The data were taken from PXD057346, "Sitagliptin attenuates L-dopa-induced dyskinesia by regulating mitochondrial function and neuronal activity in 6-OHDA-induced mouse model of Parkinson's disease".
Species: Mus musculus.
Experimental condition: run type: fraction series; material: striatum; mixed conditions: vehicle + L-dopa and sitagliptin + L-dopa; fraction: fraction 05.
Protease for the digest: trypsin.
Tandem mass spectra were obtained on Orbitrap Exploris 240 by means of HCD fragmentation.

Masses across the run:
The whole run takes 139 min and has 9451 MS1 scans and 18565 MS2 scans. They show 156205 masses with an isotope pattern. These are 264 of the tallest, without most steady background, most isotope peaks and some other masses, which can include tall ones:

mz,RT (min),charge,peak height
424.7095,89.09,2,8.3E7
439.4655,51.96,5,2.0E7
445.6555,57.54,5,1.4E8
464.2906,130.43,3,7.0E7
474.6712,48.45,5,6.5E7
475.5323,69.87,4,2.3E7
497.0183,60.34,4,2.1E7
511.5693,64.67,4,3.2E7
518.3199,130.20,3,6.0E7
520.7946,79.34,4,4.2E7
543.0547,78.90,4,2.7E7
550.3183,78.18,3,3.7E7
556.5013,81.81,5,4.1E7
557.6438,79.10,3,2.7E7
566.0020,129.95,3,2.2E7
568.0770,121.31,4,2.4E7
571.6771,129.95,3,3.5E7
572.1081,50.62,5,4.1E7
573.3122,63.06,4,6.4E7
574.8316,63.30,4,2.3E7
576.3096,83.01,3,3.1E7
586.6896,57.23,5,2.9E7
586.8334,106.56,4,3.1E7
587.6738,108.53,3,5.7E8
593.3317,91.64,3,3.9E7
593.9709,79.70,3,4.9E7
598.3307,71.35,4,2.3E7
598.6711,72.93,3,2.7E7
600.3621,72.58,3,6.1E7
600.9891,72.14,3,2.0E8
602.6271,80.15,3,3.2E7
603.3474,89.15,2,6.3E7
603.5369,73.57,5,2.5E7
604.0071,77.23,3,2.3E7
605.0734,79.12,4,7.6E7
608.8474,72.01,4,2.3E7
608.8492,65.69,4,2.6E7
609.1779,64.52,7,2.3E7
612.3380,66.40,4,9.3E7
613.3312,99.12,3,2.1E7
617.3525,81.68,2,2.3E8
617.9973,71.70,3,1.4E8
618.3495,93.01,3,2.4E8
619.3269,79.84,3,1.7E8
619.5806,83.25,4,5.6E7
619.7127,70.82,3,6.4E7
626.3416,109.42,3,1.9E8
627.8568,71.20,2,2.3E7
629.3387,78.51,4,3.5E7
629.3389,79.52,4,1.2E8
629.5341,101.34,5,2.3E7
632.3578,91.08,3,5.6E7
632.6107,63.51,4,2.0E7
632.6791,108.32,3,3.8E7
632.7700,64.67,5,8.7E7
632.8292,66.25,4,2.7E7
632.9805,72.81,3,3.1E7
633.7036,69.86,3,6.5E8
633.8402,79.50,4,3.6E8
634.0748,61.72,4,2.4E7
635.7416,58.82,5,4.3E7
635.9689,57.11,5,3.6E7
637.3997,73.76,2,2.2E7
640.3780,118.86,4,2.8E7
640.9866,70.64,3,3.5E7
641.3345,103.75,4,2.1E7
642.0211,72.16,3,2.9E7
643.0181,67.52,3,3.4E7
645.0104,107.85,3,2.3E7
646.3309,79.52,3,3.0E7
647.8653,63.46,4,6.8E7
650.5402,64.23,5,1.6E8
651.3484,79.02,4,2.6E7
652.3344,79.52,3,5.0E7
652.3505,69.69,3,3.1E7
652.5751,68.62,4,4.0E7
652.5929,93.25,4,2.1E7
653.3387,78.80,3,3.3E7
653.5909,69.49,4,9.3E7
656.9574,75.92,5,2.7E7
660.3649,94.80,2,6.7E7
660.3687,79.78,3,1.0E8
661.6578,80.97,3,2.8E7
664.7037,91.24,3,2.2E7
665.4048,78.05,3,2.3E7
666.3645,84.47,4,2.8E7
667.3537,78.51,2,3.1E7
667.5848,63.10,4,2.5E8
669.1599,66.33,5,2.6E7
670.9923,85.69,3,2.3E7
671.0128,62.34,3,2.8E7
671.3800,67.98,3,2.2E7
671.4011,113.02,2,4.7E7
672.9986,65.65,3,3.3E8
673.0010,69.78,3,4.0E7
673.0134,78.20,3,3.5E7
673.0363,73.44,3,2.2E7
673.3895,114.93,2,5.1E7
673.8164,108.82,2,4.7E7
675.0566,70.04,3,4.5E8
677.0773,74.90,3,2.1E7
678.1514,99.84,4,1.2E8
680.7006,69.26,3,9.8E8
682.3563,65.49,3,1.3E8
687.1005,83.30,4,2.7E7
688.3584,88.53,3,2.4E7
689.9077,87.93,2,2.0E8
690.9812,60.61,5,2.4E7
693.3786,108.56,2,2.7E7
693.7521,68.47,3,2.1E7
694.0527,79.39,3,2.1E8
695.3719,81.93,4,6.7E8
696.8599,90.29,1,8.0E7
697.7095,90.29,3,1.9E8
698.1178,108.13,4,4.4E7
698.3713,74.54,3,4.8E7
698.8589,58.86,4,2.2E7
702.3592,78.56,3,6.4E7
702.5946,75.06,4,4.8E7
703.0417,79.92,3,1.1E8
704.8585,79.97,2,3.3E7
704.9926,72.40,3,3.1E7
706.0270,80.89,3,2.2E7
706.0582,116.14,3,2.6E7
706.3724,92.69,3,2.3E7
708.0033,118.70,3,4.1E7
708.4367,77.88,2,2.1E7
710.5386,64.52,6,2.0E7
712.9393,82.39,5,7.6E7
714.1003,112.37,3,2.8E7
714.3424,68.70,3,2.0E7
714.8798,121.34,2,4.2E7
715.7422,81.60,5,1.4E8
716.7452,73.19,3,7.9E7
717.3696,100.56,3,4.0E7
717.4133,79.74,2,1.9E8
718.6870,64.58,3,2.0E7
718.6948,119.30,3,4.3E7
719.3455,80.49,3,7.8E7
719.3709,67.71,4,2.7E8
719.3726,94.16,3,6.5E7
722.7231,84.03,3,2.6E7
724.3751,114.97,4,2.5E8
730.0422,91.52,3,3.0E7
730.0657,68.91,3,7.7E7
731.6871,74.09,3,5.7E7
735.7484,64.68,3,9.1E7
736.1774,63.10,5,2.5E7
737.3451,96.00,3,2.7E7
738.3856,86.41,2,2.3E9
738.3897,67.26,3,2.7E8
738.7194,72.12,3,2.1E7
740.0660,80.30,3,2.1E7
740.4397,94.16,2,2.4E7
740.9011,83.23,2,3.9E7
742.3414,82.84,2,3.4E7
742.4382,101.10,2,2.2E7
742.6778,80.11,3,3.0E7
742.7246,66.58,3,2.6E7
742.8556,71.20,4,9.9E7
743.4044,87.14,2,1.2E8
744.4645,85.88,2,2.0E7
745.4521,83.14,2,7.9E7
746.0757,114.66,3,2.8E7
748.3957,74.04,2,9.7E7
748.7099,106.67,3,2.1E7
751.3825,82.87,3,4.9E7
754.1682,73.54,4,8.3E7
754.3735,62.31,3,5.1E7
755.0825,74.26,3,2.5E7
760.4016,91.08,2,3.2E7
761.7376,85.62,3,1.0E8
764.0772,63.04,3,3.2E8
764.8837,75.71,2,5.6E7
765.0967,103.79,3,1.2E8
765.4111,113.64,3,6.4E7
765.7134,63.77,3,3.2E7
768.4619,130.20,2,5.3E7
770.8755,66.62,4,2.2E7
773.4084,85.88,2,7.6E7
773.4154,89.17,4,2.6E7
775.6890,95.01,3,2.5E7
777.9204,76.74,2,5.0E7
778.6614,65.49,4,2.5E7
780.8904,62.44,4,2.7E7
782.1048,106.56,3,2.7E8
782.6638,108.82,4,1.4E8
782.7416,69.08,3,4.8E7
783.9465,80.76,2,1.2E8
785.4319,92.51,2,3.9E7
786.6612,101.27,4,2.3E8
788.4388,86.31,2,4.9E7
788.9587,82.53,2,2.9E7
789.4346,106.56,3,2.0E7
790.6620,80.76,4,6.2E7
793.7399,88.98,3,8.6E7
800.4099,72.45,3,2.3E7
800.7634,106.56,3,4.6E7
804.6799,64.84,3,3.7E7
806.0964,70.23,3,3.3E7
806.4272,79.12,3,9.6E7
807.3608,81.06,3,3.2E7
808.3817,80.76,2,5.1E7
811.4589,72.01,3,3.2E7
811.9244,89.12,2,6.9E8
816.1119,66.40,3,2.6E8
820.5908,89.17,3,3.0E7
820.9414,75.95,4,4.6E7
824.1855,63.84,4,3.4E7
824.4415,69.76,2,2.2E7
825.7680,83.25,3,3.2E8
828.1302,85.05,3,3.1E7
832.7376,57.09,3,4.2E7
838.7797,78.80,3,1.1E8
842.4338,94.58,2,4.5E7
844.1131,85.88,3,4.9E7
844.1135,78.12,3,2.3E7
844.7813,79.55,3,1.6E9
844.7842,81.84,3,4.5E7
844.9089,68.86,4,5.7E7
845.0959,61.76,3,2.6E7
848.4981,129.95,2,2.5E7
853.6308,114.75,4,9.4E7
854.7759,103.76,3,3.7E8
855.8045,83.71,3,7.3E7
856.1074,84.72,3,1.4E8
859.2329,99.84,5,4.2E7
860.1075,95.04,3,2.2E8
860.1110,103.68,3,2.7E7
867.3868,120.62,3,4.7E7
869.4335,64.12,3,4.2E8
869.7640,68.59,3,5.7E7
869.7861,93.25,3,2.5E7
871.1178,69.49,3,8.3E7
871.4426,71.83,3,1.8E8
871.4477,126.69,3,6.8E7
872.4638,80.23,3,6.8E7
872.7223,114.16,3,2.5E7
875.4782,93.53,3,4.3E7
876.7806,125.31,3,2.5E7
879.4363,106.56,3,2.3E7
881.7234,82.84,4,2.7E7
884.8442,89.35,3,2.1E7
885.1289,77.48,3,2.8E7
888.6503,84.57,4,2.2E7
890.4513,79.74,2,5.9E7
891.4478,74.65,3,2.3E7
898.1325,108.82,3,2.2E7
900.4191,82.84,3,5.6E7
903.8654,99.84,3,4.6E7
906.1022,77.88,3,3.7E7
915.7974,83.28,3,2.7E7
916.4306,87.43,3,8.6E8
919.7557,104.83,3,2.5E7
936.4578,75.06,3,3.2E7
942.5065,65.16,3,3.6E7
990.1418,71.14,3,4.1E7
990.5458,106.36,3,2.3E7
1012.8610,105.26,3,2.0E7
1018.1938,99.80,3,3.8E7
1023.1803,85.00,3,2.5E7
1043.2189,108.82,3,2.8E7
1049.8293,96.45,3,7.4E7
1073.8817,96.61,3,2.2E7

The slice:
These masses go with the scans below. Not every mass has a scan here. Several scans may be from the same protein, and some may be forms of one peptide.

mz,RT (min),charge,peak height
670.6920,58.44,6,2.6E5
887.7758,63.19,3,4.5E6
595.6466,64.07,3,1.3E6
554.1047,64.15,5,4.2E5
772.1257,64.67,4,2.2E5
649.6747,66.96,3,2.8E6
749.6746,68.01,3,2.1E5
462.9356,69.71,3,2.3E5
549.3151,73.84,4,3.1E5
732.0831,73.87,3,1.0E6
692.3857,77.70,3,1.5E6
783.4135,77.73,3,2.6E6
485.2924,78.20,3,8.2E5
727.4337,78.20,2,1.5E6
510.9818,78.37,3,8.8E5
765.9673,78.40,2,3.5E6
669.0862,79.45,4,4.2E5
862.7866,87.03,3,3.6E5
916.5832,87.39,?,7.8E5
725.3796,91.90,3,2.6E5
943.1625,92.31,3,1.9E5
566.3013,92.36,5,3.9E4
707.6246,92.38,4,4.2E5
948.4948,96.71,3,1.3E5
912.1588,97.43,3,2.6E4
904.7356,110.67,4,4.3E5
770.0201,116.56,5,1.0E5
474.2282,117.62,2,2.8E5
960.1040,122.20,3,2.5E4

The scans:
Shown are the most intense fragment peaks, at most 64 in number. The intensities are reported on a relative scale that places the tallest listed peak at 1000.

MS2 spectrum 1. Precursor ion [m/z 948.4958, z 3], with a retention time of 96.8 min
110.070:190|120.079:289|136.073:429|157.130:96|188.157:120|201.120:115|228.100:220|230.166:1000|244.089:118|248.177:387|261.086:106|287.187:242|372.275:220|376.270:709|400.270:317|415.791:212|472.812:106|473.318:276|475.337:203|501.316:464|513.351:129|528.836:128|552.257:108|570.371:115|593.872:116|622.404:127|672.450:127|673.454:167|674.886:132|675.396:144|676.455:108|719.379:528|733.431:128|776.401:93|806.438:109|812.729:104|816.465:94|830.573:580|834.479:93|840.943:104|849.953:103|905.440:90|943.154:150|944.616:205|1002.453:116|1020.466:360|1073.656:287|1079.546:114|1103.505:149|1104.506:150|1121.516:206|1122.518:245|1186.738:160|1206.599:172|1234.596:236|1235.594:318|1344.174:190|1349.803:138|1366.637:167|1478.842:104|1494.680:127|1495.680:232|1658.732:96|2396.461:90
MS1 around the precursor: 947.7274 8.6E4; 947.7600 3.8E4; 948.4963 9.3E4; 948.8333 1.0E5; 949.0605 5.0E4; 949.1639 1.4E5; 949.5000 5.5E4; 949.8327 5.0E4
Matched peaks: 136.07 is Y immonium, 230.17 is intact tag, 244.09 is internal-EN, 261.09 is internal-ME, 287.19 is b1+, 372.28 is a2+, 376.27 is y1+, 400.27 is b2+, 415.79 is y3++, 472.81 is y4++, 473.32 is a3+, 501.32 is b3+, 593.87 is y6++, 675.40 is y7++, 719.38 is b4+, 776.40 is b5+, 830.57 is y3+, 905.44 is b6+, 944.62 is y4+, 1002.45 is b7-H2O+, 1020.47 is b7+, 1073.66 is y5+, 1103.51 is b8-H2O+, 1104.51 is b8-H2O+ isotope, 1121.52 is b8+, 1122.52 is b8+ isotope, 1186.74 is y6+, 1206.60 is a9+, 1234.60 is b9+, 1235.59 is b9+ isotope, 1349.80 is y7+, 1478.84 is y8+, 1494.68 is b11+
Hits:
#1 (tmt)-GITW(diox)GEDTLMEYLENPK(tmt)K(tmt), high, 90%
From: Cytochrome c, somatic (Cycs, P62897)

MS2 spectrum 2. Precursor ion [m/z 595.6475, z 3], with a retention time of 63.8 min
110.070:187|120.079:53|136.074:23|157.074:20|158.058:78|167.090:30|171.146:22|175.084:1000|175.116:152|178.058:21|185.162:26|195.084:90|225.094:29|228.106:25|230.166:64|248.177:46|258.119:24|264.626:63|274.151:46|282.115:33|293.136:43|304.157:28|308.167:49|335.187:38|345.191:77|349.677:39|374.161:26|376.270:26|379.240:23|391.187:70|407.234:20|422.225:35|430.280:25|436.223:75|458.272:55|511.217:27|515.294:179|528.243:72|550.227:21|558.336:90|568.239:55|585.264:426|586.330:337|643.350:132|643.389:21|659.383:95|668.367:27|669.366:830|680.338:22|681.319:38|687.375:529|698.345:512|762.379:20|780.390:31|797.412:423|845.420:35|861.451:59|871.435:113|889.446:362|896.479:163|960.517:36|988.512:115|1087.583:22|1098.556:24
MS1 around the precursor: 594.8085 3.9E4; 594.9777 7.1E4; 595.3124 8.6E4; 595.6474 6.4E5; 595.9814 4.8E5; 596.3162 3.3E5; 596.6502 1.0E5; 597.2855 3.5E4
Matched peaks: 110.07 is H immonium, 167.09 is internal-GH-CO, 175.12 is y1+, 195.08 is internal-GH, 225.09 is internal-HS, 230.17 is intact tag, 264.63 is y4++, 282.12 is internal-GHS, 293.14 is y5++, 304.16 is y2+, 308.17 is internal-LGH, 345.19 is b1+, 349.68 is y6++, 374.16 is y3-NH3+, 391.19 is y3+, 407.23 is internal-VLGH, 430.28 is a2+, 458.27 is b2+, 511.22 is y4-NH3+, 515.29 is b3+, 528.24 is y4+, 558.34 is a4+, 568.24 is y5-NH3+, 585.26 is y5+, 586.33 is b4+, 659.38 is a5+, 669.37 is b5-H2O+, 680.34 is y6-H2O+, 681.32 is y6-NH3+, 687.38 is b5+, 698.35 is y6+, 780.39 is y7-NH3+, 797.41 is y7+, 861.45 is a6+, 871.44 is b6-H2O+, 889.45 is b6+, 896.48 is y8+, 960.52 is a7+, 988.51 is b7+, 1087.58 is b8+, 1098.56 is y9+
Hits:
#1 (tmt)-DLGATW(ox)VVLGHSER, high, 90%
From: Triosephosphate isomerase (Tpi1, P17751)

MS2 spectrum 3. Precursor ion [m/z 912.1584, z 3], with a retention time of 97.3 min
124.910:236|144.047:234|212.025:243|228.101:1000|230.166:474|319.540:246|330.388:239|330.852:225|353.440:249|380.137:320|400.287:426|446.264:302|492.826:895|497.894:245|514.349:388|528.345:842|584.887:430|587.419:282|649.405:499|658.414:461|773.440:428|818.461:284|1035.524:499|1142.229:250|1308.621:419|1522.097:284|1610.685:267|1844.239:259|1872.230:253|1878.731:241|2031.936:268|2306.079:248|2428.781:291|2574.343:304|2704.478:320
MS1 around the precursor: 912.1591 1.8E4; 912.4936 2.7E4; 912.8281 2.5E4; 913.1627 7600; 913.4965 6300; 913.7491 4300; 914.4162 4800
Matched peaks: 230.17 is intact tag, 400.29 is b3++, 446.26 is y4+, 492.83 is b6++, 528.35 is b7++, 584.89 is b8++, 587.42 is b1+, 649.41 is b9++, 658.41 is y6+, 773.44 is y7+, 1035.52 is y9+, 1308.62 is y12+
Hits:
#1 (tmt)-K(tmt)VLAGGALEESGEFDDLVSALR, high, 90%
From: Disheveled-associated activator of morphogenesis 2 (Daam2, Q80U19)

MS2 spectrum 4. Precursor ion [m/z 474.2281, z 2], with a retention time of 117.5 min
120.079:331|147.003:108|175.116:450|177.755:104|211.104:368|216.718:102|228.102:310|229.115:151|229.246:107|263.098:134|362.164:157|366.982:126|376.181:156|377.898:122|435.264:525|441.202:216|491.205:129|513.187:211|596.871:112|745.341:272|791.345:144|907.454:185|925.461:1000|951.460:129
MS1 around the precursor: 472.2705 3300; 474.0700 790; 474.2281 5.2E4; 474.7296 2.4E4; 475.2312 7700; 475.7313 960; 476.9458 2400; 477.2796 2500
Matched peaks: none made
Hits: no confident match

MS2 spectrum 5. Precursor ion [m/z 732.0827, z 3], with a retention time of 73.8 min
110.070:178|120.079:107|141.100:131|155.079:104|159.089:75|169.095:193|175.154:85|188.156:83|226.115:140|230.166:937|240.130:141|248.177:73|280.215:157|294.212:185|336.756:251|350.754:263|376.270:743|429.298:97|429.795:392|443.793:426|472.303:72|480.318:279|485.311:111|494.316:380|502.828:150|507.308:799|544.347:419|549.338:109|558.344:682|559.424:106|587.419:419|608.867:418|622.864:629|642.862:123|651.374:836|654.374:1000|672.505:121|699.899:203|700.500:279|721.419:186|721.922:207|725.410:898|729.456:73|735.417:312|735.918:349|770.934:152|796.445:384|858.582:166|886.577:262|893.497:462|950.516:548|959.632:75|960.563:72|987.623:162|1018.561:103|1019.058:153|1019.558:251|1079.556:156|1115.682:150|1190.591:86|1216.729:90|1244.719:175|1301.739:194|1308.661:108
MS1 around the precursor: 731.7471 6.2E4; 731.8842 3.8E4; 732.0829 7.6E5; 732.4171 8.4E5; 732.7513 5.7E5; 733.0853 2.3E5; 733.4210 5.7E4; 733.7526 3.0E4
Matched peaks: 120.08 is F immonium, 141.10 is internal-PA-CO, 155.08 is internal-GP, 159.09 is W immonium, 169.10 is internal-PA, 226.12 is internal-GPA, 230.17 is intact tag, 240.13 is internal-PAA, 294.21 is b1++, 350.75 is b2++, 376.27 is y1+, 443.79 is b3++, 485.31 is b4-H2O++, 494.32 is b4++, 507.31 is y2+, 549.34 is b5-H2O++, 558.34 is b5++, 559.42 is a1+, 587.42 is b1+, 622.86 is b6++, 642.86 is b7-NH3++, 651.37 is b7++, 654.37 is y3+, 672.51 is a2+, 699.90 is b8++, 700.50 is b2+, 725.41 is y4+, 735.42 is b9++, 735.92 is b9++ isotope, 770.93 is b10++, 796.45 is y5+, 858.58 is a3+, 886.58 is b3+, 893.50 is y6+, 950.52 is y7+, 959.63 is a4+, 987.62 is b4+, 1079.56 is y8+, 1115.68 is b5+, 1190.59 is y9-NH3+, 1216.73 is a6+, 1244.72 is b6+, 1301.74 is b7+, 1308.66 is y10+
Hits:
#1 (tmt)-K(tmt)LWTQEGPAAFMK(tmt), very high, 99%
From: Mitochondrial glutamate carrier 2 (Slc25a18, Q9DB41)

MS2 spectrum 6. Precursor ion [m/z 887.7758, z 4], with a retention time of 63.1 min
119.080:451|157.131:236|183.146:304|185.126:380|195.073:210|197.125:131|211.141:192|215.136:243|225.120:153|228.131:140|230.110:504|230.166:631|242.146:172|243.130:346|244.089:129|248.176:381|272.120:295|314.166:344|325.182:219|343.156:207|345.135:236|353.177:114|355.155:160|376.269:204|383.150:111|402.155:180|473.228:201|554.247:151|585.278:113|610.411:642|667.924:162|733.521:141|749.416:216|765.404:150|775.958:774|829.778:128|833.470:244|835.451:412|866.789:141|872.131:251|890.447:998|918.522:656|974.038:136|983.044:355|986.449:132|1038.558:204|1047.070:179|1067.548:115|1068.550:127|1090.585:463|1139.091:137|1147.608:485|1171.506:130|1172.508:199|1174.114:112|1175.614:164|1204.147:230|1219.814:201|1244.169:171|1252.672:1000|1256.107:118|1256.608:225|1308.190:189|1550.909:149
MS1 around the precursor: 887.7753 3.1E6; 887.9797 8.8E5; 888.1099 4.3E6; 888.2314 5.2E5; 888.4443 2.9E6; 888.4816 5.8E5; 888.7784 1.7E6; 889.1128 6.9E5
Matched peaks: none made
Hits: unidentified

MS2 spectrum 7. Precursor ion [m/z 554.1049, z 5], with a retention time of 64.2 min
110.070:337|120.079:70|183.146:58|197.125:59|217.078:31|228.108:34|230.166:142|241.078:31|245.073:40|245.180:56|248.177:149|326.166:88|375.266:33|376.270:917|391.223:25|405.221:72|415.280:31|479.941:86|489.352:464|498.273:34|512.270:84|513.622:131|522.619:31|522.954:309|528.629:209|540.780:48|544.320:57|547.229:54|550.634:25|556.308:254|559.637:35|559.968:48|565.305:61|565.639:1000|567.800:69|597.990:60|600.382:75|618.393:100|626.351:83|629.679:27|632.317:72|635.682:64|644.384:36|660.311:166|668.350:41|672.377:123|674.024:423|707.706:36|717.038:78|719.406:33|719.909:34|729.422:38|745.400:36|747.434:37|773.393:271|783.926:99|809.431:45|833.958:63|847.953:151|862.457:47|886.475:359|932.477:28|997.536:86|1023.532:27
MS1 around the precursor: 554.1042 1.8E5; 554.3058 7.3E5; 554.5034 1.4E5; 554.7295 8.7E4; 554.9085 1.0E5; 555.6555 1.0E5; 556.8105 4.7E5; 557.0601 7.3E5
Matched peaks: none made
Hits: unassigned

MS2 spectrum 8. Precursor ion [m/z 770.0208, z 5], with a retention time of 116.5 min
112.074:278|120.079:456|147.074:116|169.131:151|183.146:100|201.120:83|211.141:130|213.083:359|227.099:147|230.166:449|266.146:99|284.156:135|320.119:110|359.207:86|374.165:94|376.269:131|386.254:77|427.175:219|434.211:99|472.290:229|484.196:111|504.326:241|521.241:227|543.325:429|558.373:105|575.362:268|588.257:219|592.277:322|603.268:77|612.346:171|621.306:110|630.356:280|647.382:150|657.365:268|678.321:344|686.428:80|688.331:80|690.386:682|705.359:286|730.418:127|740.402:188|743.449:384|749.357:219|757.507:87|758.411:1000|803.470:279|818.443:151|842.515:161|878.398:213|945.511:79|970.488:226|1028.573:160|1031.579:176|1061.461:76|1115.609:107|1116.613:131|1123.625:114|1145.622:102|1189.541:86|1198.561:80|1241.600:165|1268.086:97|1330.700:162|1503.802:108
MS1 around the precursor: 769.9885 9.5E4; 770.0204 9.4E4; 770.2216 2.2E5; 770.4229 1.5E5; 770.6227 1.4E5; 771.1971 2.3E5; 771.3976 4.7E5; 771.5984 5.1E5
Matched peaks: 120.08 is F immonium, 147.07 is y1+, 201.12 is internal-SL, 213.08 is internal-PD, 227.10 is internal-PE, 230.17 is intact tag, 320.12 is internal-DGF, 359.21 is b1+, 374.17 is internal-PEF, 427.18 is internal-PDVD, 472.29 is b2+, 484.20 is internal-PDVDG, 504.33 is y2+, 543.33 is b3+, 558.37 is internal-SLK(tmt), 575.36 is y3+, 588.26 is internal-PEFVD, 612.35 is b4-H2O+, 630.36 is b4+, 690.39 is y4+, 730.42 is y16+++, 740.40 is b5-H2O+, 758.41 is b5+, 803.47 is y5+, 970.49 is b7+, 1031.58 is y7+, 1123.63 is y17++, 1241.60 is b10+, 1503.80 is y11+
Hits:
#1 (tmt)-ELASQPDVDGFLVGGASLK(tmt)PEFVDIIN(deam)AK(tmt)Q, very high, 99%
From: Triosephosphate isomerase (Tpi1, P17751)

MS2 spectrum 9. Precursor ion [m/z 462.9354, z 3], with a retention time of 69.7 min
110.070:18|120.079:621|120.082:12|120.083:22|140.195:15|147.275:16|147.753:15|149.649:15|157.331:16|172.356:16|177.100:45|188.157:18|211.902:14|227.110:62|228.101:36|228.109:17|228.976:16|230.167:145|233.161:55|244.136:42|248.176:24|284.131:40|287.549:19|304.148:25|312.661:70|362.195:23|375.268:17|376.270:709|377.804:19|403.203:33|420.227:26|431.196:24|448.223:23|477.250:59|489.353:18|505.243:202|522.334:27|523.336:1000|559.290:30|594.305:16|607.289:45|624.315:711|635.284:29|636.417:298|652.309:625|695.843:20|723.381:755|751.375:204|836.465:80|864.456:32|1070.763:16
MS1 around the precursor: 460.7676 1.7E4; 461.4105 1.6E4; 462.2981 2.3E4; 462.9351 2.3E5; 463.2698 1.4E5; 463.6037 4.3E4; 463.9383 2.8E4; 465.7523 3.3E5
Matched peaks: 120.08 is F immonium, 227.11 is b2-NH3+, 230.17 is intact tag, 244.14 is b2+, 284.13 is b3-NH3+, 376.27 is y1+, 420.23 is a4+, 431.20 is b4-NH3+, 448.22 is b4+, 477.25 is a5+, 505.24 is b5+, 523.34 is y2+, 624.32 is a6+, 635.28 is b6-NH3+, 636.42 is y3+, 652.31 is b6+, 723.38 is a7+, 751.38 is b7+, 836.47 is a8+, 864.46 is b8+
Hits:
#1 SRGFGFVLFK(tmt), very high, 99%
From: Heterogeneous nuclear ribonucleoprotein D-like (Hnrnpdl, Q9Z130) (or a close relative)

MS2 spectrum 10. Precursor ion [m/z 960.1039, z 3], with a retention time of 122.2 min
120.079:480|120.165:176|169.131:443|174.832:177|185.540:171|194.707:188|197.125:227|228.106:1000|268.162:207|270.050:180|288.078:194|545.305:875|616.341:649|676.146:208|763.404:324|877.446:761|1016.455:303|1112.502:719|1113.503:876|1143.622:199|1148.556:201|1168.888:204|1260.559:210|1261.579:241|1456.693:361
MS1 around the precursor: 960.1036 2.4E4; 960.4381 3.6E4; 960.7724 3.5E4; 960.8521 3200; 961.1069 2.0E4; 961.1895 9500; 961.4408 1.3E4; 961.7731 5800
Matched peaks: 120.08 is F immonium, 169.13 is internal-PV-CO, 197.13 is internal-PV, 268.16 is internal-PGL, 288.08 is internal-GDD, 545.31 is b3+, 616.34 is b4+, 763.40 is b5+, 877.45 is b6+, 1112.50 is y9+, 1113.50 is y9+ isotope, 1148.56 is b9+
Hits:
#1 (tmt)-SLDAFNVGDDC(cam)PVFPGLFEFC(cam)SR, high, 90%
From: Histone deacetylase (Hdac3, Q9JM08)

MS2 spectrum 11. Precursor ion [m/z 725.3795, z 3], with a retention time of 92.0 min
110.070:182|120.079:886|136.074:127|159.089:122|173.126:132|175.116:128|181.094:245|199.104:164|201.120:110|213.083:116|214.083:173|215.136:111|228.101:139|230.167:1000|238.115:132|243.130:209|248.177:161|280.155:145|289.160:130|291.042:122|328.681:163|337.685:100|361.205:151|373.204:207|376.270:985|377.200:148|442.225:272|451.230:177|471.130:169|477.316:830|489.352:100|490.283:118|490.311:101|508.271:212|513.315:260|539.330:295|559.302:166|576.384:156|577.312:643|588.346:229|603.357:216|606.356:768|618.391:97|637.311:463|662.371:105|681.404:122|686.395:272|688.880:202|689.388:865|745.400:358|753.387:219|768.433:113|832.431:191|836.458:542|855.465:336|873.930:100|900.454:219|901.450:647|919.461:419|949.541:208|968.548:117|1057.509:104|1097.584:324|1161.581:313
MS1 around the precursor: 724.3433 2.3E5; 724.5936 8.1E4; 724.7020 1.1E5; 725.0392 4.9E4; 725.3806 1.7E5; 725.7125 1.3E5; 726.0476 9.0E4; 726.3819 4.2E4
Matched peaks: 120.08 is F immonium, 173.13 is internal-LS-CO, 201.12 is internal-LS, 215.14 is internal-LE-CO, 230.17 is intact tag, 243.13 is internal-LE, 376.27 is y1+, 377.20 is b1+, 477.32 is y2+, 490.28 is b2+, 513.32 is b3-CH4SO+, 559.30 is b3-H2O+, 577.31 is b3+, 588.35 is y3-H2O+, 606.36 is y3+, 681.40 is b5-CH4SO+, 689.39 is y4-CH4SO+, 745.40 is b5+, 753.39 is y4+, 768.43 is b6-CH4SO+, 832.43 is b6+, 836.46 is y5-CH4SO+, 855.47 is b7-CH4SO+, 900.45 is y5+, 901.45 is b7-H2O+, 919.46 is b7+, 949.54 is y6-CH4SO+, 968.55 is b8-CH4SO+, 1097.58 is b9-CH4SO+, 1161.58 is b9+
Hits:
#1 (tmt)-M(ox)LSPASSLELFM(ox)ETK(tmt), very high, 99%
From: Transcription factor HIVEP2 (Hivep2, Q3UHF7)

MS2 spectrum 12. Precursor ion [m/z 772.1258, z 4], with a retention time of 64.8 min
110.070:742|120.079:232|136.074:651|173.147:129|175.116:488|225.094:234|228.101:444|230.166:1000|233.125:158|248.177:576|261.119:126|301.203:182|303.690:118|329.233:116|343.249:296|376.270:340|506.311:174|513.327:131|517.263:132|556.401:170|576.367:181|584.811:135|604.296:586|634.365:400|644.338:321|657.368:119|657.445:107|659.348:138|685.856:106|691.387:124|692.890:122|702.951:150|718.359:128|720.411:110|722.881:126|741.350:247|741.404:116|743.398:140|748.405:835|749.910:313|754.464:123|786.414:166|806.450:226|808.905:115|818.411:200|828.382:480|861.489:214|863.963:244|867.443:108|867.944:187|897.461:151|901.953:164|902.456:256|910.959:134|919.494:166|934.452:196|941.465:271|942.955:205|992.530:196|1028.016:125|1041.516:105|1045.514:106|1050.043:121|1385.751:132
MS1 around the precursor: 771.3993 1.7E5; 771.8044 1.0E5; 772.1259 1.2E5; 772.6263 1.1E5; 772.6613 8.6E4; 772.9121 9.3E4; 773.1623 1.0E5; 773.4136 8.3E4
Matched peaks: 110.07 is H immonium, 136.07 is Y immonium, 175.12 is y1+, 230.17 is intact tag, 301.20 is b1+, 517.26 is y5+, 604.30 is y6+, 644.34 is b9++, 691.39 is b4+, 741.35 is y7+, 808.91 is b12-H2O++, 828.38 is y8+, 919.49 is b6+, 934.45 is b14-NH3++, 941.47 is y9+, 942.96 is b14++
Hits:
#1 (tmt)-AIYNIDRPDM(ox)ISYSPYISHSAVGDR, high, 90%
From: Actin-binding LIM protein 2 (Ablim2, Q8BL65)

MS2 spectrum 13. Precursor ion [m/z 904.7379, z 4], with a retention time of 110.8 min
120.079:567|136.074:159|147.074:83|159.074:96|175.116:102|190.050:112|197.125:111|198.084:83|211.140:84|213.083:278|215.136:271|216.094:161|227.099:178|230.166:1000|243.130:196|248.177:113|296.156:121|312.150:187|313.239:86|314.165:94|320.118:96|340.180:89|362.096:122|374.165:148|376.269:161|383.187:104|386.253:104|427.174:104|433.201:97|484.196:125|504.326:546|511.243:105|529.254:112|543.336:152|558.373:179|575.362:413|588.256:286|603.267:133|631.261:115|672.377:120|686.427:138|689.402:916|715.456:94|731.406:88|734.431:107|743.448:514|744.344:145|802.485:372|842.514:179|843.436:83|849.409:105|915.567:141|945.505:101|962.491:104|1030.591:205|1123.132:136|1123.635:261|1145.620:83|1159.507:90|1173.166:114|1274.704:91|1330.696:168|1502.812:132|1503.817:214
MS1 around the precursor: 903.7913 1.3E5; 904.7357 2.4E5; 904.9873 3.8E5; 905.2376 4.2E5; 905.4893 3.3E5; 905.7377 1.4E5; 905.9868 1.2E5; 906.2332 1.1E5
Relative to scan 8, this peptide measures about 230.15 Da lighter. The peaks in common include that scan's y1+, y2+ and y3+.
Matched peaks: 120.08 is F immonium, 147.07 is y1+, 198.08 is internal-GAS-H2O, 215.14 is a2+, 216.09 is internal-GAS, 230.17 is intact tag, 243.13 is b2+, 296.16 is b3-H2O+, 312.15 is internal-PDV, 314.17 is b3+, 320.12 is internal-DGF, 374.17 is internal-PEF, 383.19 is b4-H2O+, 427.17 is internal-PDVD, 433.20 is internal-DGFL, 484.20 is internal-PDVDG, 504.33 is y2+, 511.24 is b5-H2O+, 529.25 is b5+, 543.34 is internal-NAK(tmt), 558.37 is internal-SLK(tmt), 575.36 is y3+, 588.26 is internal-PEFVD, 631.26 is internal-PDVDGF, 672.38 is y4-NH3+, 689.40 is y4+, 802.49 is y5+, 915.57 is y6+, 1030.59 is y7+, 1123.13 is y17++, 1123.64 is y17++ isotope, 1159.51 is b11+, 1502.81 is y11+, 1503.82 is y11+ isotope
Hits:
#1 ELASQPDVDGFLVGGASLK(tmt)PEFVDIINAK(tmt)Q, high, 90%
From: Triosephosphate isomerase (Tpi1, P17751)

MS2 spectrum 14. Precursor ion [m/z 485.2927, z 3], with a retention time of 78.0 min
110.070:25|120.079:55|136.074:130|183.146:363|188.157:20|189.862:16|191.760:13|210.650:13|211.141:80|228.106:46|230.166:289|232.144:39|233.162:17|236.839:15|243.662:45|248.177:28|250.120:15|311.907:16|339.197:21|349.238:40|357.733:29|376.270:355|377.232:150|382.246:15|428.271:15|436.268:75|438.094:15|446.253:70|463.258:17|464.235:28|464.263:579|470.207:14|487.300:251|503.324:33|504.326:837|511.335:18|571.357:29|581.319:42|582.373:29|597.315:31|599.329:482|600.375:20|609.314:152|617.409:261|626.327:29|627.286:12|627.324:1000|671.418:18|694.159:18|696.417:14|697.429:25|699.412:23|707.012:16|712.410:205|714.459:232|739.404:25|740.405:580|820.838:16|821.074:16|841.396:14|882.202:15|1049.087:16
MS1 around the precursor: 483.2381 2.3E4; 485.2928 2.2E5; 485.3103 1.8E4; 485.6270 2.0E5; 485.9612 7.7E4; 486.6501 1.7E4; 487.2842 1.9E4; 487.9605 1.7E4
Matched peaks: 120.08 is F immonium, 136.07 is Y immonium, 183.15 is internal-LP-CO, 211.14 is internal-LP, 230.17 is intact tag, 339.20 is internal-PIQ, 349.24 is a1+, 357.73 is y4++, 376.27 is y1+, 377.23 is b1+, 436.27 is a2+, 446.25 is b2-H2O+, 464.26 is b2+, 487.30 is y2-NH3+, 504.33 is y2+, 599.33 is a3+, 609.31 is b3-H2O+, 617.41 is y3+, 627.32 is b3+, 697.43 is y4-NH3+, 712.41 is a4+, 714.46 is y4+, 740.41 is b4+
Hits:
#1 (tmt)-FSYLPIQK(tmt), very high, 99%
From: Integrin alpha-6 (Itga6, Q61739)

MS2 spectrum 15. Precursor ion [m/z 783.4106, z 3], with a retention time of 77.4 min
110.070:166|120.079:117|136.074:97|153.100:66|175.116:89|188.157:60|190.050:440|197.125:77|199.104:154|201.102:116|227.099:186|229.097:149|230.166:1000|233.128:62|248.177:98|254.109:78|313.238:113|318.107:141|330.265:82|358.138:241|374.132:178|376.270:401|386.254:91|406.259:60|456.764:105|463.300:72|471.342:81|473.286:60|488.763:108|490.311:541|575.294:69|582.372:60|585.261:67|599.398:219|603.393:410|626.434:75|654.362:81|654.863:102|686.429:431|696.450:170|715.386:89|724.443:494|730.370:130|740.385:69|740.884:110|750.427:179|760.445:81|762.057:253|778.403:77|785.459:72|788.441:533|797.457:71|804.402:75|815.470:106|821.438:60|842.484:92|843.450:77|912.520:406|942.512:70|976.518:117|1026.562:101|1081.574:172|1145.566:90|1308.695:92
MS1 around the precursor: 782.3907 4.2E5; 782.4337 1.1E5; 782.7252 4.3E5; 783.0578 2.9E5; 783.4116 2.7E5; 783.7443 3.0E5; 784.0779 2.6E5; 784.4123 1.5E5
Matched peaks: 190.05 is b1+, 230.17 is intact tag, 254.11 is b2-CH4SO+, 318.11 is b2+, 358.14 is internal-PME, 374.13 is internal-PEM(ox), 376.27 is y1+, 456.76 is y6-CH4SO++, 473.29 is y2-NH3+, 488.76 is y6++, 490.31 is y2+, 585.26 is internal-PMEIN, 599.40 is internal-QLK(tmt), 603.39 is y3+, 686.43 is y4-CH4SO+, 696.45 is internal-QLK(tmt)P, 715.39 is internal-K(tmt)PME, 724.44 is b4-CH4SO+, 750.43 is y4+, 760.45 is a4+, 788.44 is b4+, 815.47 is y5-CH4SO+, 912.52 is y6-CH4SO+, 976.52 is y6+, 1026.56 is y7-CH4SO+, 1081.57 is b7-CH4SO+, 1145.57 is b7+, 1308.70 is b9-CH4SO+
Hits:
#1 (ac)-M(ox)QLK(tmt)PMEINPEM(ox)LNK(tmt), very high, 99%
From: Ubiquitin carboxyl-terminal hydrolase isozyme L1 (Uchl1, Q9R0P9)

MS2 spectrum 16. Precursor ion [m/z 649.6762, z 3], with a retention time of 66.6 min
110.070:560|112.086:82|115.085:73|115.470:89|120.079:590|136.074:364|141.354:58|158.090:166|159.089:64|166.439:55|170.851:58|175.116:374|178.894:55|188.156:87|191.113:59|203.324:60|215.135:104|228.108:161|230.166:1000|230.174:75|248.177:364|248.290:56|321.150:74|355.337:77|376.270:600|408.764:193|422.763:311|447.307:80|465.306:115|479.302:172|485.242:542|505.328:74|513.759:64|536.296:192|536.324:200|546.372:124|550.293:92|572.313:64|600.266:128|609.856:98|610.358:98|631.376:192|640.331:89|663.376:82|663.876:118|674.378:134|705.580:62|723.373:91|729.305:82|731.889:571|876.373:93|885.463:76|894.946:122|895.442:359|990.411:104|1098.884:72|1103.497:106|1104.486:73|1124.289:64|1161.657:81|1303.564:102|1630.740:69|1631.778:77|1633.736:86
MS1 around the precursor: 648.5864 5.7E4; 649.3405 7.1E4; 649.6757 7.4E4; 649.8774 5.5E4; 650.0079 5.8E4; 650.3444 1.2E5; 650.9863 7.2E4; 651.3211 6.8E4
Matched peaks: 112.09 is R-NH3 immonium, 120.08 is F immonium, 136.07 is Y immonium, 158.09 is y1-NH3+, 175.12 is y1+, 230.17 is intact tag, 321.15 is y2-NH3+, 422.76 is b4++, 479.30 is b5++, 485.24 is y3+, 536.32 is b6++, 600.27 is y4+, 609.86 is b7++, 610.36 is b7++ isotope, 674.38 is b8++, 723.37 is b9-NH3++, 729.31 is y5+, 731.89 is b9++, 876.37 is y6+, 990.41 is y7+, 1103.50 is y8+, 1303.56 is y10+
Hits:
#1 (tmt)-GK(tmt)AELNFEDFYR, very high, 99%
From: Calcium uptake protein 3, mitochondrial (Micu3, Q9CTY5)

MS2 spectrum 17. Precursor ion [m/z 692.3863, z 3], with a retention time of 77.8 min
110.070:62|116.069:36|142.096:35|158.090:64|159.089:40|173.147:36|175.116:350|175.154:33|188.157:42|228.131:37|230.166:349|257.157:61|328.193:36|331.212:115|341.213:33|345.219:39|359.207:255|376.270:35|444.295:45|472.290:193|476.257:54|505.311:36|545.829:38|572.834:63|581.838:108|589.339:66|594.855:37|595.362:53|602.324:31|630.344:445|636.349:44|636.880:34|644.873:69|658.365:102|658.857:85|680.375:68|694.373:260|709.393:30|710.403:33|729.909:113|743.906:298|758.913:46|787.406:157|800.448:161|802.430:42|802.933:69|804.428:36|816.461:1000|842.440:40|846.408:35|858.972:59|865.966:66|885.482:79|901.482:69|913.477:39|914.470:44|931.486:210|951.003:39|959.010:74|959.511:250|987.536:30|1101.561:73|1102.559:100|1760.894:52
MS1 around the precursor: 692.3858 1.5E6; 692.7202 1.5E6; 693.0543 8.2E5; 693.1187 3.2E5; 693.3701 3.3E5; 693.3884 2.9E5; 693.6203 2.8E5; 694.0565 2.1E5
Matched peaks: 158.09 is y1-NH3+, 159.09 is W immonium, 175.12 is y1+, 228.13 is internal-GAV, 230.17 is intact tag, 257.16 is y2-NH3+, 328.19 is y3-NH3+, 331.21 is a1+, 341.21 is internal-GAVI, 345.22 is y3+, 359.21 is b1+, 444.30 is a2+, 472.29 is b2+, 476.26 is y4+, 572.83 is b5++, 589.34 is y5+, 602.32 is internal-EK(tmt)N(deam), 630.34 is b6++, 644.87 is y10++, 658.37 is b3+, 658.86 is b7++, 694.37 is b8++, 709.39 is y11++, 743.91 is b9++, 787.41 is b4+, 800.45 is b10++, 802.43 is y12++, 802.93 is y12++ isotope, 816.46 is y8+, 858.97 is y13++, 865.97 is b11++, 901.48 is b12++, 914.47 is y9-NH3+, 931.49 is y9+
Hits:
#1 (tmt)-ELWEK(tmt)N(deam)GAVIMAVR, very high, 99%
From: Peroxiredoxin-like 2A (Prxl2a, Q9CYH2)

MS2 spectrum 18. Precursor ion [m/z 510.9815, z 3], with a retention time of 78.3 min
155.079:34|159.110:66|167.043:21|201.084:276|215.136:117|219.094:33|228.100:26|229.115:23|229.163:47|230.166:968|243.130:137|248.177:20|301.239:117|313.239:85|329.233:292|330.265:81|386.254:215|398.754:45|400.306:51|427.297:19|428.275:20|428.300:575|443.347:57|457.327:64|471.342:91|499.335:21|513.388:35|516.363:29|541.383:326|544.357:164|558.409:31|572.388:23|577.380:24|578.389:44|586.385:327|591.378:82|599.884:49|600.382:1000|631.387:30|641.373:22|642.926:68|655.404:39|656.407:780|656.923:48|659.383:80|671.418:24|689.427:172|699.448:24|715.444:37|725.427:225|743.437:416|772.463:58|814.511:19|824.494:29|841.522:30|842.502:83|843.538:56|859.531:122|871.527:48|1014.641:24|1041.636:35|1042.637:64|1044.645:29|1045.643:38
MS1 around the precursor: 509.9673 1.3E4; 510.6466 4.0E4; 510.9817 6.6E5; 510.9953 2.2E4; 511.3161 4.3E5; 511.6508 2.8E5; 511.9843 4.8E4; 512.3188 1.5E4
Matched peaks: 201.08 is y2-H2O+, 215.14 is internal-LE-CO, 219.09 is y2+, 229.12 is internal-LD, 230.17 is intact tag, 243.13 is internal-LE, 301.24 is a1+, 329.23 is b1+, 400.31 is a2+, 428.30 is b2+, 443.35 is internal-K(tmt)L-CO, 457.33 is internal-VK(tmt), 471.34 is internal-K(tmt)L, 513.39 is a3+, 541.38 is b3+, 544.36 is internal-SVK(tmt), 591.38 is b7-H2O++, 600.38 is b7++, 656.41 is b4+, 656.92 is b8++, 659.38 is internal-DSVK(tmt), 671.42 is y4-H2O+, 689.43 is y4+, 699.45 is internal-VK(tmt)LE, 715.44 is a5+, 725.43 is b5-H2O+, 743.44 is b5+, 814.51 is a6+, 824.49 is b6-H2O+, 842.50 is b6+
Hits:
#1 (tmt)-VVLDSVK(tmt)LEA, very high, 99%
From: Tubulin-specific chaperone A (Tbca, P48428)

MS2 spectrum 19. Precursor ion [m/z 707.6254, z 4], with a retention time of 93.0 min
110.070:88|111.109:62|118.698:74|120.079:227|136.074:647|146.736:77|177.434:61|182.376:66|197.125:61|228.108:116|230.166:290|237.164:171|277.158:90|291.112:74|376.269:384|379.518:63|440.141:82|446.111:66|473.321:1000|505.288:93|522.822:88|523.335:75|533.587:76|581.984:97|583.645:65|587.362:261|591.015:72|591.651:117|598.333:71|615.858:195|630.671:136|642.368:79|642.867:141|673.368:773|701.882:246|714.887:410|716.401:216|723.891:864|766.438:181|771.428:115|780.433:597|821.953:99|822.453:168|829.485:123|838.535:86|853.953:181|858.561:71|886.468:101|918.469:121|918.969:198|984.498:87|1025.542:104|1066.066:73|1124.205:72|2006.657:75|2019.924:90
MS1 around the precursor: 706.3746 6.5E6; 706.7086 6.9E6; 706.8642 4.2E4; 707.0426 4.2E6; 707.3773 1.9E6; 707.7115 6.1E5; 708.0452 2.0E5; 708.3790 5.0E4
Matched peaks: 136.07 is Y immonium, 230.17 is intact tag, 237.16 is y2++, 376.27 is y1+, 440.14 is internal-M(ox)EY, 473.32 is y2+, 522.82 is b5++, 587.36 is y3+, 615.86 is b7++, 673.37 is b8++, 714.89 is b9-H2O++, 716.40 is y4+, 723.89 is b9++, 771.43 is b10-H2O++, 780.43 is b10++, 829.49 is y5+, 853.95 is b11++, 858.56 is b4+, 918.47 is b12++, 918.97 is b12++ isotope
Hits:
#1 (tmt)-K(tmt)GITWGEDTLM(ox)EYLENPK(tmt), very high, 99%
From: Cytochrome c, somatic (Cycs, P62897)

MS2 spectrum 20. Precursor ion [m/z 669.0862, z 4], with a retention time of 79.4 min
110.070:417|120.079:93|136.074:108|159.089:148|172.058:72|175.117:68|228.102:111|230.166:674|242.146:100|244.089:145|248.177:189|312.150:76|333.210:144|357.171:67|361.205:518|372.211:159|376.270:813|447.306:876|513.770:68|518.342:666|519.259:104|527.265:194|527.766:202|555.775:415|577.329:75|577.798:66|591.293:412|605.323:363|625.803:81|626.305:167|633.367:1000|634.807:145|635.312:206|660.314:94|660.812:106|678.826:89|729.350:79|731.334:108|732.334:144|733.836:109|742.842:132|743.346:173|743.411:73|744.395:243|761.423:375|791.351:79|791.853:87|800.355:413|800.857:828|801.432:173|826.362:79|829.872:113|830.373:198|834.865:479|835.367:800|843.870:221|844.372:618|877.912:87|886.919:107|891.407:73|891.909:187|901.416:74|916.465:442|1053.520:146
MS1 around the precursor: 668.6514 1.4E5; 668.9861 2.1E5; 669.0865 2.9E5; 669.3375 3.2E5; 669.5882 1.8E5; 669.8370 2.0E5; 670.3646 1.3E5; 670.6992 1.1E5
Matched peaks: 110.07 is H immonium, 120.08 is F immonium, 230.17 is intact tag, 242.15 is internal-LQ, 244.09 is internal-QD, 312.15 is internal-PVN(deam), 333.21 is a1+, 357.17 is internal-LQD, 361.21 is b1+, 372.21 is y5-H2O++, 376.27 is y1+, 447.31 is y2+, 518.34 is y3+, 527.27 is b7++, 527.77 is b7++ isotope, 555.78 is b8++, 577.33 is a3+, 591.29 is b9++, 605.32 is b3+, 625.80 is b10-H2O++, 633.37 is y4+, 634.81 is b10++, 635.31 is b10++ isotope, 733.84 is b12-H2O++, 742.84 is b12++, 743.35 is b12++ isotope, 743.41 is y5-H2O+, 744.40 is y5-NH3+, 761.42 is y5+, 791.35 is b13-H2O++, 791.85 is b13-H2O++ isotope, 800.36 is b13++, 834.87 is b14-H2O++, 835.37 is b14-H2O++ isotope, 843.87 is b14++, 891.41 is b15-H2O++, 916.47 is b6+, 1053.52 is b7+
Hits:
#1 (tmt)-MPFPVN(deam)HGASSEDSLLQDAAK(tmt), very high, 99%
From: Ubiquitin carboxyl-terminal hydrolase isozyme L1 (Uchl1, Q9R0P9)

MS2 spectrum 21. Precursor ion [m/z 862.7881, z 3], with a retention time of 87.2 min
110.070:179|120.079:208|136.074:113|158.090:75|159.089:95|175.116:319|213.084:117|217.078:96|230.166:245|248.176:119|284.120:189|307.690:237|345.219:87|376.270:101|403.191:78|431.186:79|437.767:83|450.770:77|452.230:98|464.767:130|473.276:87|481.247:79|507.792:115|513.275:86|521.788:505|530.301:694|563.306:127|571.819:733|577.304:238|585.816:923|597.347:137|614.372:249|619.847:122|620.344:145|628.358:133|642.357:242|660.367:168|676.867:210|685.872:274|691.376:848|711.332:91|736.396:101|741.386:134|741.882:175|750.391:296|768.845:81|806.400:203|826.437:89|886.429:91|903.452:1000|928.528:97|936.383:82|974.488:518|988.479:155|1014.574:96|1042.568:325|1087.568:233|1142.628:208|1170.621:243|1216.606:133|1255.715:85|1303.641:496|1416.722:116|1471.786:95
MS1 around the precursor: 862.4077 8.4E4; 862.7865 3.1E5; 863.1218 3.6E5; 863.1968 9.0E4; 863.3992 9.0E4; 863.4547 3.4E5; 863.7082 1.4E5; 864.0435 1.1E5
Matched peaks: 120.08 is F immonium, 158.09 is y1-NH3+, 175.12 is y1+, 213.08 is internal-PD, 217.08 is internal-SE, 230.17 is intact tag, 284.12 is internal-APD, 307.69 is b3++, 345.22 is y3+, 431.19 is internal-PDAF, 452.23 is y8++, 464.77 is b6++, 473.28 is y4+, 513.28 is b7-NH3++, 521.79 is b7++, 577.30 is b8-NH3++, 585.82 is b8++, 597.35 is b3-NH3+, 614.37 is b3+, 620.34 is y5+, 642.36 is b9++, 676.87 is b10-H2O++, 685.87 is b10++, 691.38 is y6+, 741.39 is b11-H2O++, 741.88 is b11-NH3++, 750.39 is b11++, 806.40 is y7+, 886.43 is y8-NH3+, 903.45 is y8+, 928.53 is b6+, 974.49 is y9+, 1014.57 is a7+, 1042.57 is b7+, 1087.57 is y10+, 1142.63 is a8+, 1170.62 is b8+, 1216.61 is y11+, 1303.64 is y12+, 1416.72 is y13+
Hits:
#1 (tmt)-RLDLSNNQISELAPDAFQGLR, very high, 99%
From: Slit homolog 2 protein (Slit2, Q9R1B9)

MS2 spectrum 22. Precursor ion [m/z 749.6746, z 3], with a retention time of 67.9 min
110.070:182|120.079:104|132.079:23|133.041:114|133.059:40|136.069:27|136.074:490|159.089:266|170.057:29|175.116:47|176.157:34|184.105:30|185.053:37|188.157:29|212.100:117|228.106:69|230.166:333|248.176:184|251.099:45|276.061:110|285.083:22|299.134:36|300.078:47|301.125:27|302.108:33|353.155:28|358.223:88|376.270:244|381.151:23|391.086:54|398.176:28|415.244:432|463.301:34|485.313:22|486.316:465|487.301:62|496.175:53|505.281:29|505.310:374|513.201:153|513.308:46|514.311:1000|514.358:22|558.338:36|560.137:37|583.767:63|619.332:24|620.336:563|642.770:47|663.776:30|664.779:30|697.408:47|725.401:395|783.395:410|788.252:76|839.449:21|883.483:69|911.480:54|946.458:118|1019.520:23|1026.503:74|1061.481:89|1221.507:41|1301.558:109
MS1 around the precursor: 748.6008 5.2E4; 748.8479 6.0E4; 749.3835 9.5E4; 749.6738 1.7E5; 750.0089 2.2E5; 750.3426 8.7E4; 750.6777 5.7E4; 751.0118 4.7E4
Matched peaks: 133.04 is C(cam) immonium, 136.07 is Y immonium, 159.09 is W immonium, 184.11 is internal-PN-CO, 212.10 is internal-PN, 230.17 is intact tag, 276.06 is internal-DC(cam), 301.13 is internal-NW, 302.11 is internal-WD, 358.22 is b1+, 376.27 is y1+, 391.09 is internal-DC(cam)D, 398.18 is internal-PNW, 415.24 is b2+, 486.32 is a3+, 487.30 is y2-H2O+, 505.31 is y2+, 513.20 is internal-PNWD, 514.31 is b3+, 620.34 is y3+, 697.41 is a5+, 725.40 is b5+, 783.40 is y4+, 788.25 is internal-PNWDC(cam)D, 883.48 is a6+, 911.48 is b6+, 946.46 is y5+, 1026.50 is b7+, 1061.48 is y6+, 1221.51 is y7+, 1301.56 is b9+
Hits:
#1 (tmt)-QGVPNWDC(cam)DYYDEK(tmt), very high, 99%
From: Methionine--tRNA ligase, mitochondrial (Mars2, Q499X9)

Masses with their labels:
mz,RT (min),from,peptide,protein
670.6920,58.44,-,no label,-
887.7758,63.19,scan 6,no label,-
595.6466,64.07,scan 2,(tmt)-DLGATW(ox)VVLGHSER,Tpi1
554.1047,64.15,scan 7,no label,-
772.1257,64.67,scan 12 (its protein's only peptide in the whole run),(tmt)-AIYNIDRPDM(ox)ISYSPYISHSAVGDR,Ablim2 (rests on one peptide)
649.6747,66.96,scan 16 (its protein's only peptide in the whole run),(tmt)-GK(tmt)AELNFEDFYR,Micu3 (rests on one peptide)
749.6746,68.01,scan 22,(tmt)-QGVPNWDC(cam)DYYDEK(tmt),Mars2
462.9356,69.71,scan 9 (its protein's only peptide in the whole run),SRGFGFVLFK(tmt),Hnrnpdl (or a close relative) (rests on one peptide)
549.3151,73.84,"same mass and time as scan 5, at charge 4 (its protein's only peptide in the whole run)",(tmt)-K(tmt)LWTQEGPAAFMK(tmt),Slc25a18 (rests on one peptide)
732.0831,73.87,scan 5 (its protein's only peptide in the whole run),(tmt)-K(tmt)LWTQEGPAAFMK(tmt),Slc25a18 (rests on one peptide)
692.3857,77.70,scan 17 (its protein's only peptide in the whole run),(tmt)-ELWEK(tmt)N(deam)GAVIMAVR,Prxl2a (rests on one peptide)
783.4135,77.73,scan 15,(ac)-M(ox)QLK(tmt)PMEINPEM(ox)LNK(tmt),Uchl1
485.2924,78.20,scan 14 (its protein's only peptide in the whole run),(tmt)-FSYLPIQK(tmt),Itga6 (rests on one peptide)
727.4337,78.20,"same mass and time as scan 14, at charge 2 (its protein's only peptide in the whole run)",(tmt)-FSYLPIQK(tmt),Itga6 (rests on one peptide)
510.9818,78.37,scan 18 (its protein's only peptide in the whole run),(tmt)-VVLDSVK(tmt)LEA,Tbca (rests on one peptide)
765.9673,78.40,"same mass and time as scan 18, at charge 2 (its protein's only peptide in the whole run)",(tmt)-VVLDSVK(tmt)LEA,Tbca (rests on one peptide)
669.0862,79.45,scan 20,(tmt)-MPFPVN(deam)HGASSEDSLLQDAAK(tmt),Uchl1
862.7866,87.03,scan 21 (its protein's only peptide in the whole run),(tmt)-RLDLSNNQISELAPDAFQGLR,Slit2 (rests on one peptide)
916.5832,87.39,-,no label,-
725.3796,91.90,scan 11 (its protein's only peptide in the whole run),(tmt)-M(ox)LSPASSLELFM(ox)ETK(tmt),Hivep2 (rests on one peptide)
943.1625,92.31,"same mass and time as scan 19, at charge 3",(tmt)-K(tmt)GITWGEDTLM(ox)EYLENPK(tmt),Cycs
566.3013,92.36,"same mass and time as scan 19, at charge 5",(tmt)-K(tmt)GITWGEDTLM(ox)EYLENPK(tmt),Cycs
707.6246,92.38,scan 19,(tmt)-K(tmt)GITWGEDTLM(ox)EYLENPK(tmt),Cycs
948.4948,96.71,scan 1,(tmt)-GITW(diox)GEDTLMEYLENPK(tmt)K(tmt),Cycs
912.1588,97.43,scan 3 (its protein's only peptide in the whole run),(tmt)-K(tmt)VLAGGALEESGEFDDLVSALR,Daam2 (rests on one peptide)
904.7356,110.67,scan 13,ELASQPDVDGFLVGGASLK(tmt)PEFVDIINAK(tmt)Q,Tpi1
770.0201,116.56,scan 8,(tmt)-ELASQPDVDGFLVGGASLK(tmt)PEFVDIIN(deam)AK(tmt)Q,Tpi1
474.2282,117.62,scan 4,no label,-
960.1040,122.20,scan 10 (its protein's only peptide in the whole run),(tmt)-SLDAFNVGDDC(cam)PVFPGLFEFC(cam)SR,Hdac3 (rests on one peptide)

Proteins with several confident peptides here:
- Scans 1 and 19: 2 peptides of Cytochrome c, somatic (Cycs, P62897). These scans cover residues 56-74 of its 105 residues.
- Scans 2, 8 and 13: 2 peptides of Triosephosphate isomerase (Tpi1, P17751). These scans cover residues 86-99 and 220-249 of its 249 residues.
- Scans 15 and 20: 2 peptides of Ubiquitin carboxyl-terminal hydrolase isozyme L1 (Uchl1, Q9R0P9). These scans cover residues 1-15 and 179-199 of its 223 residues.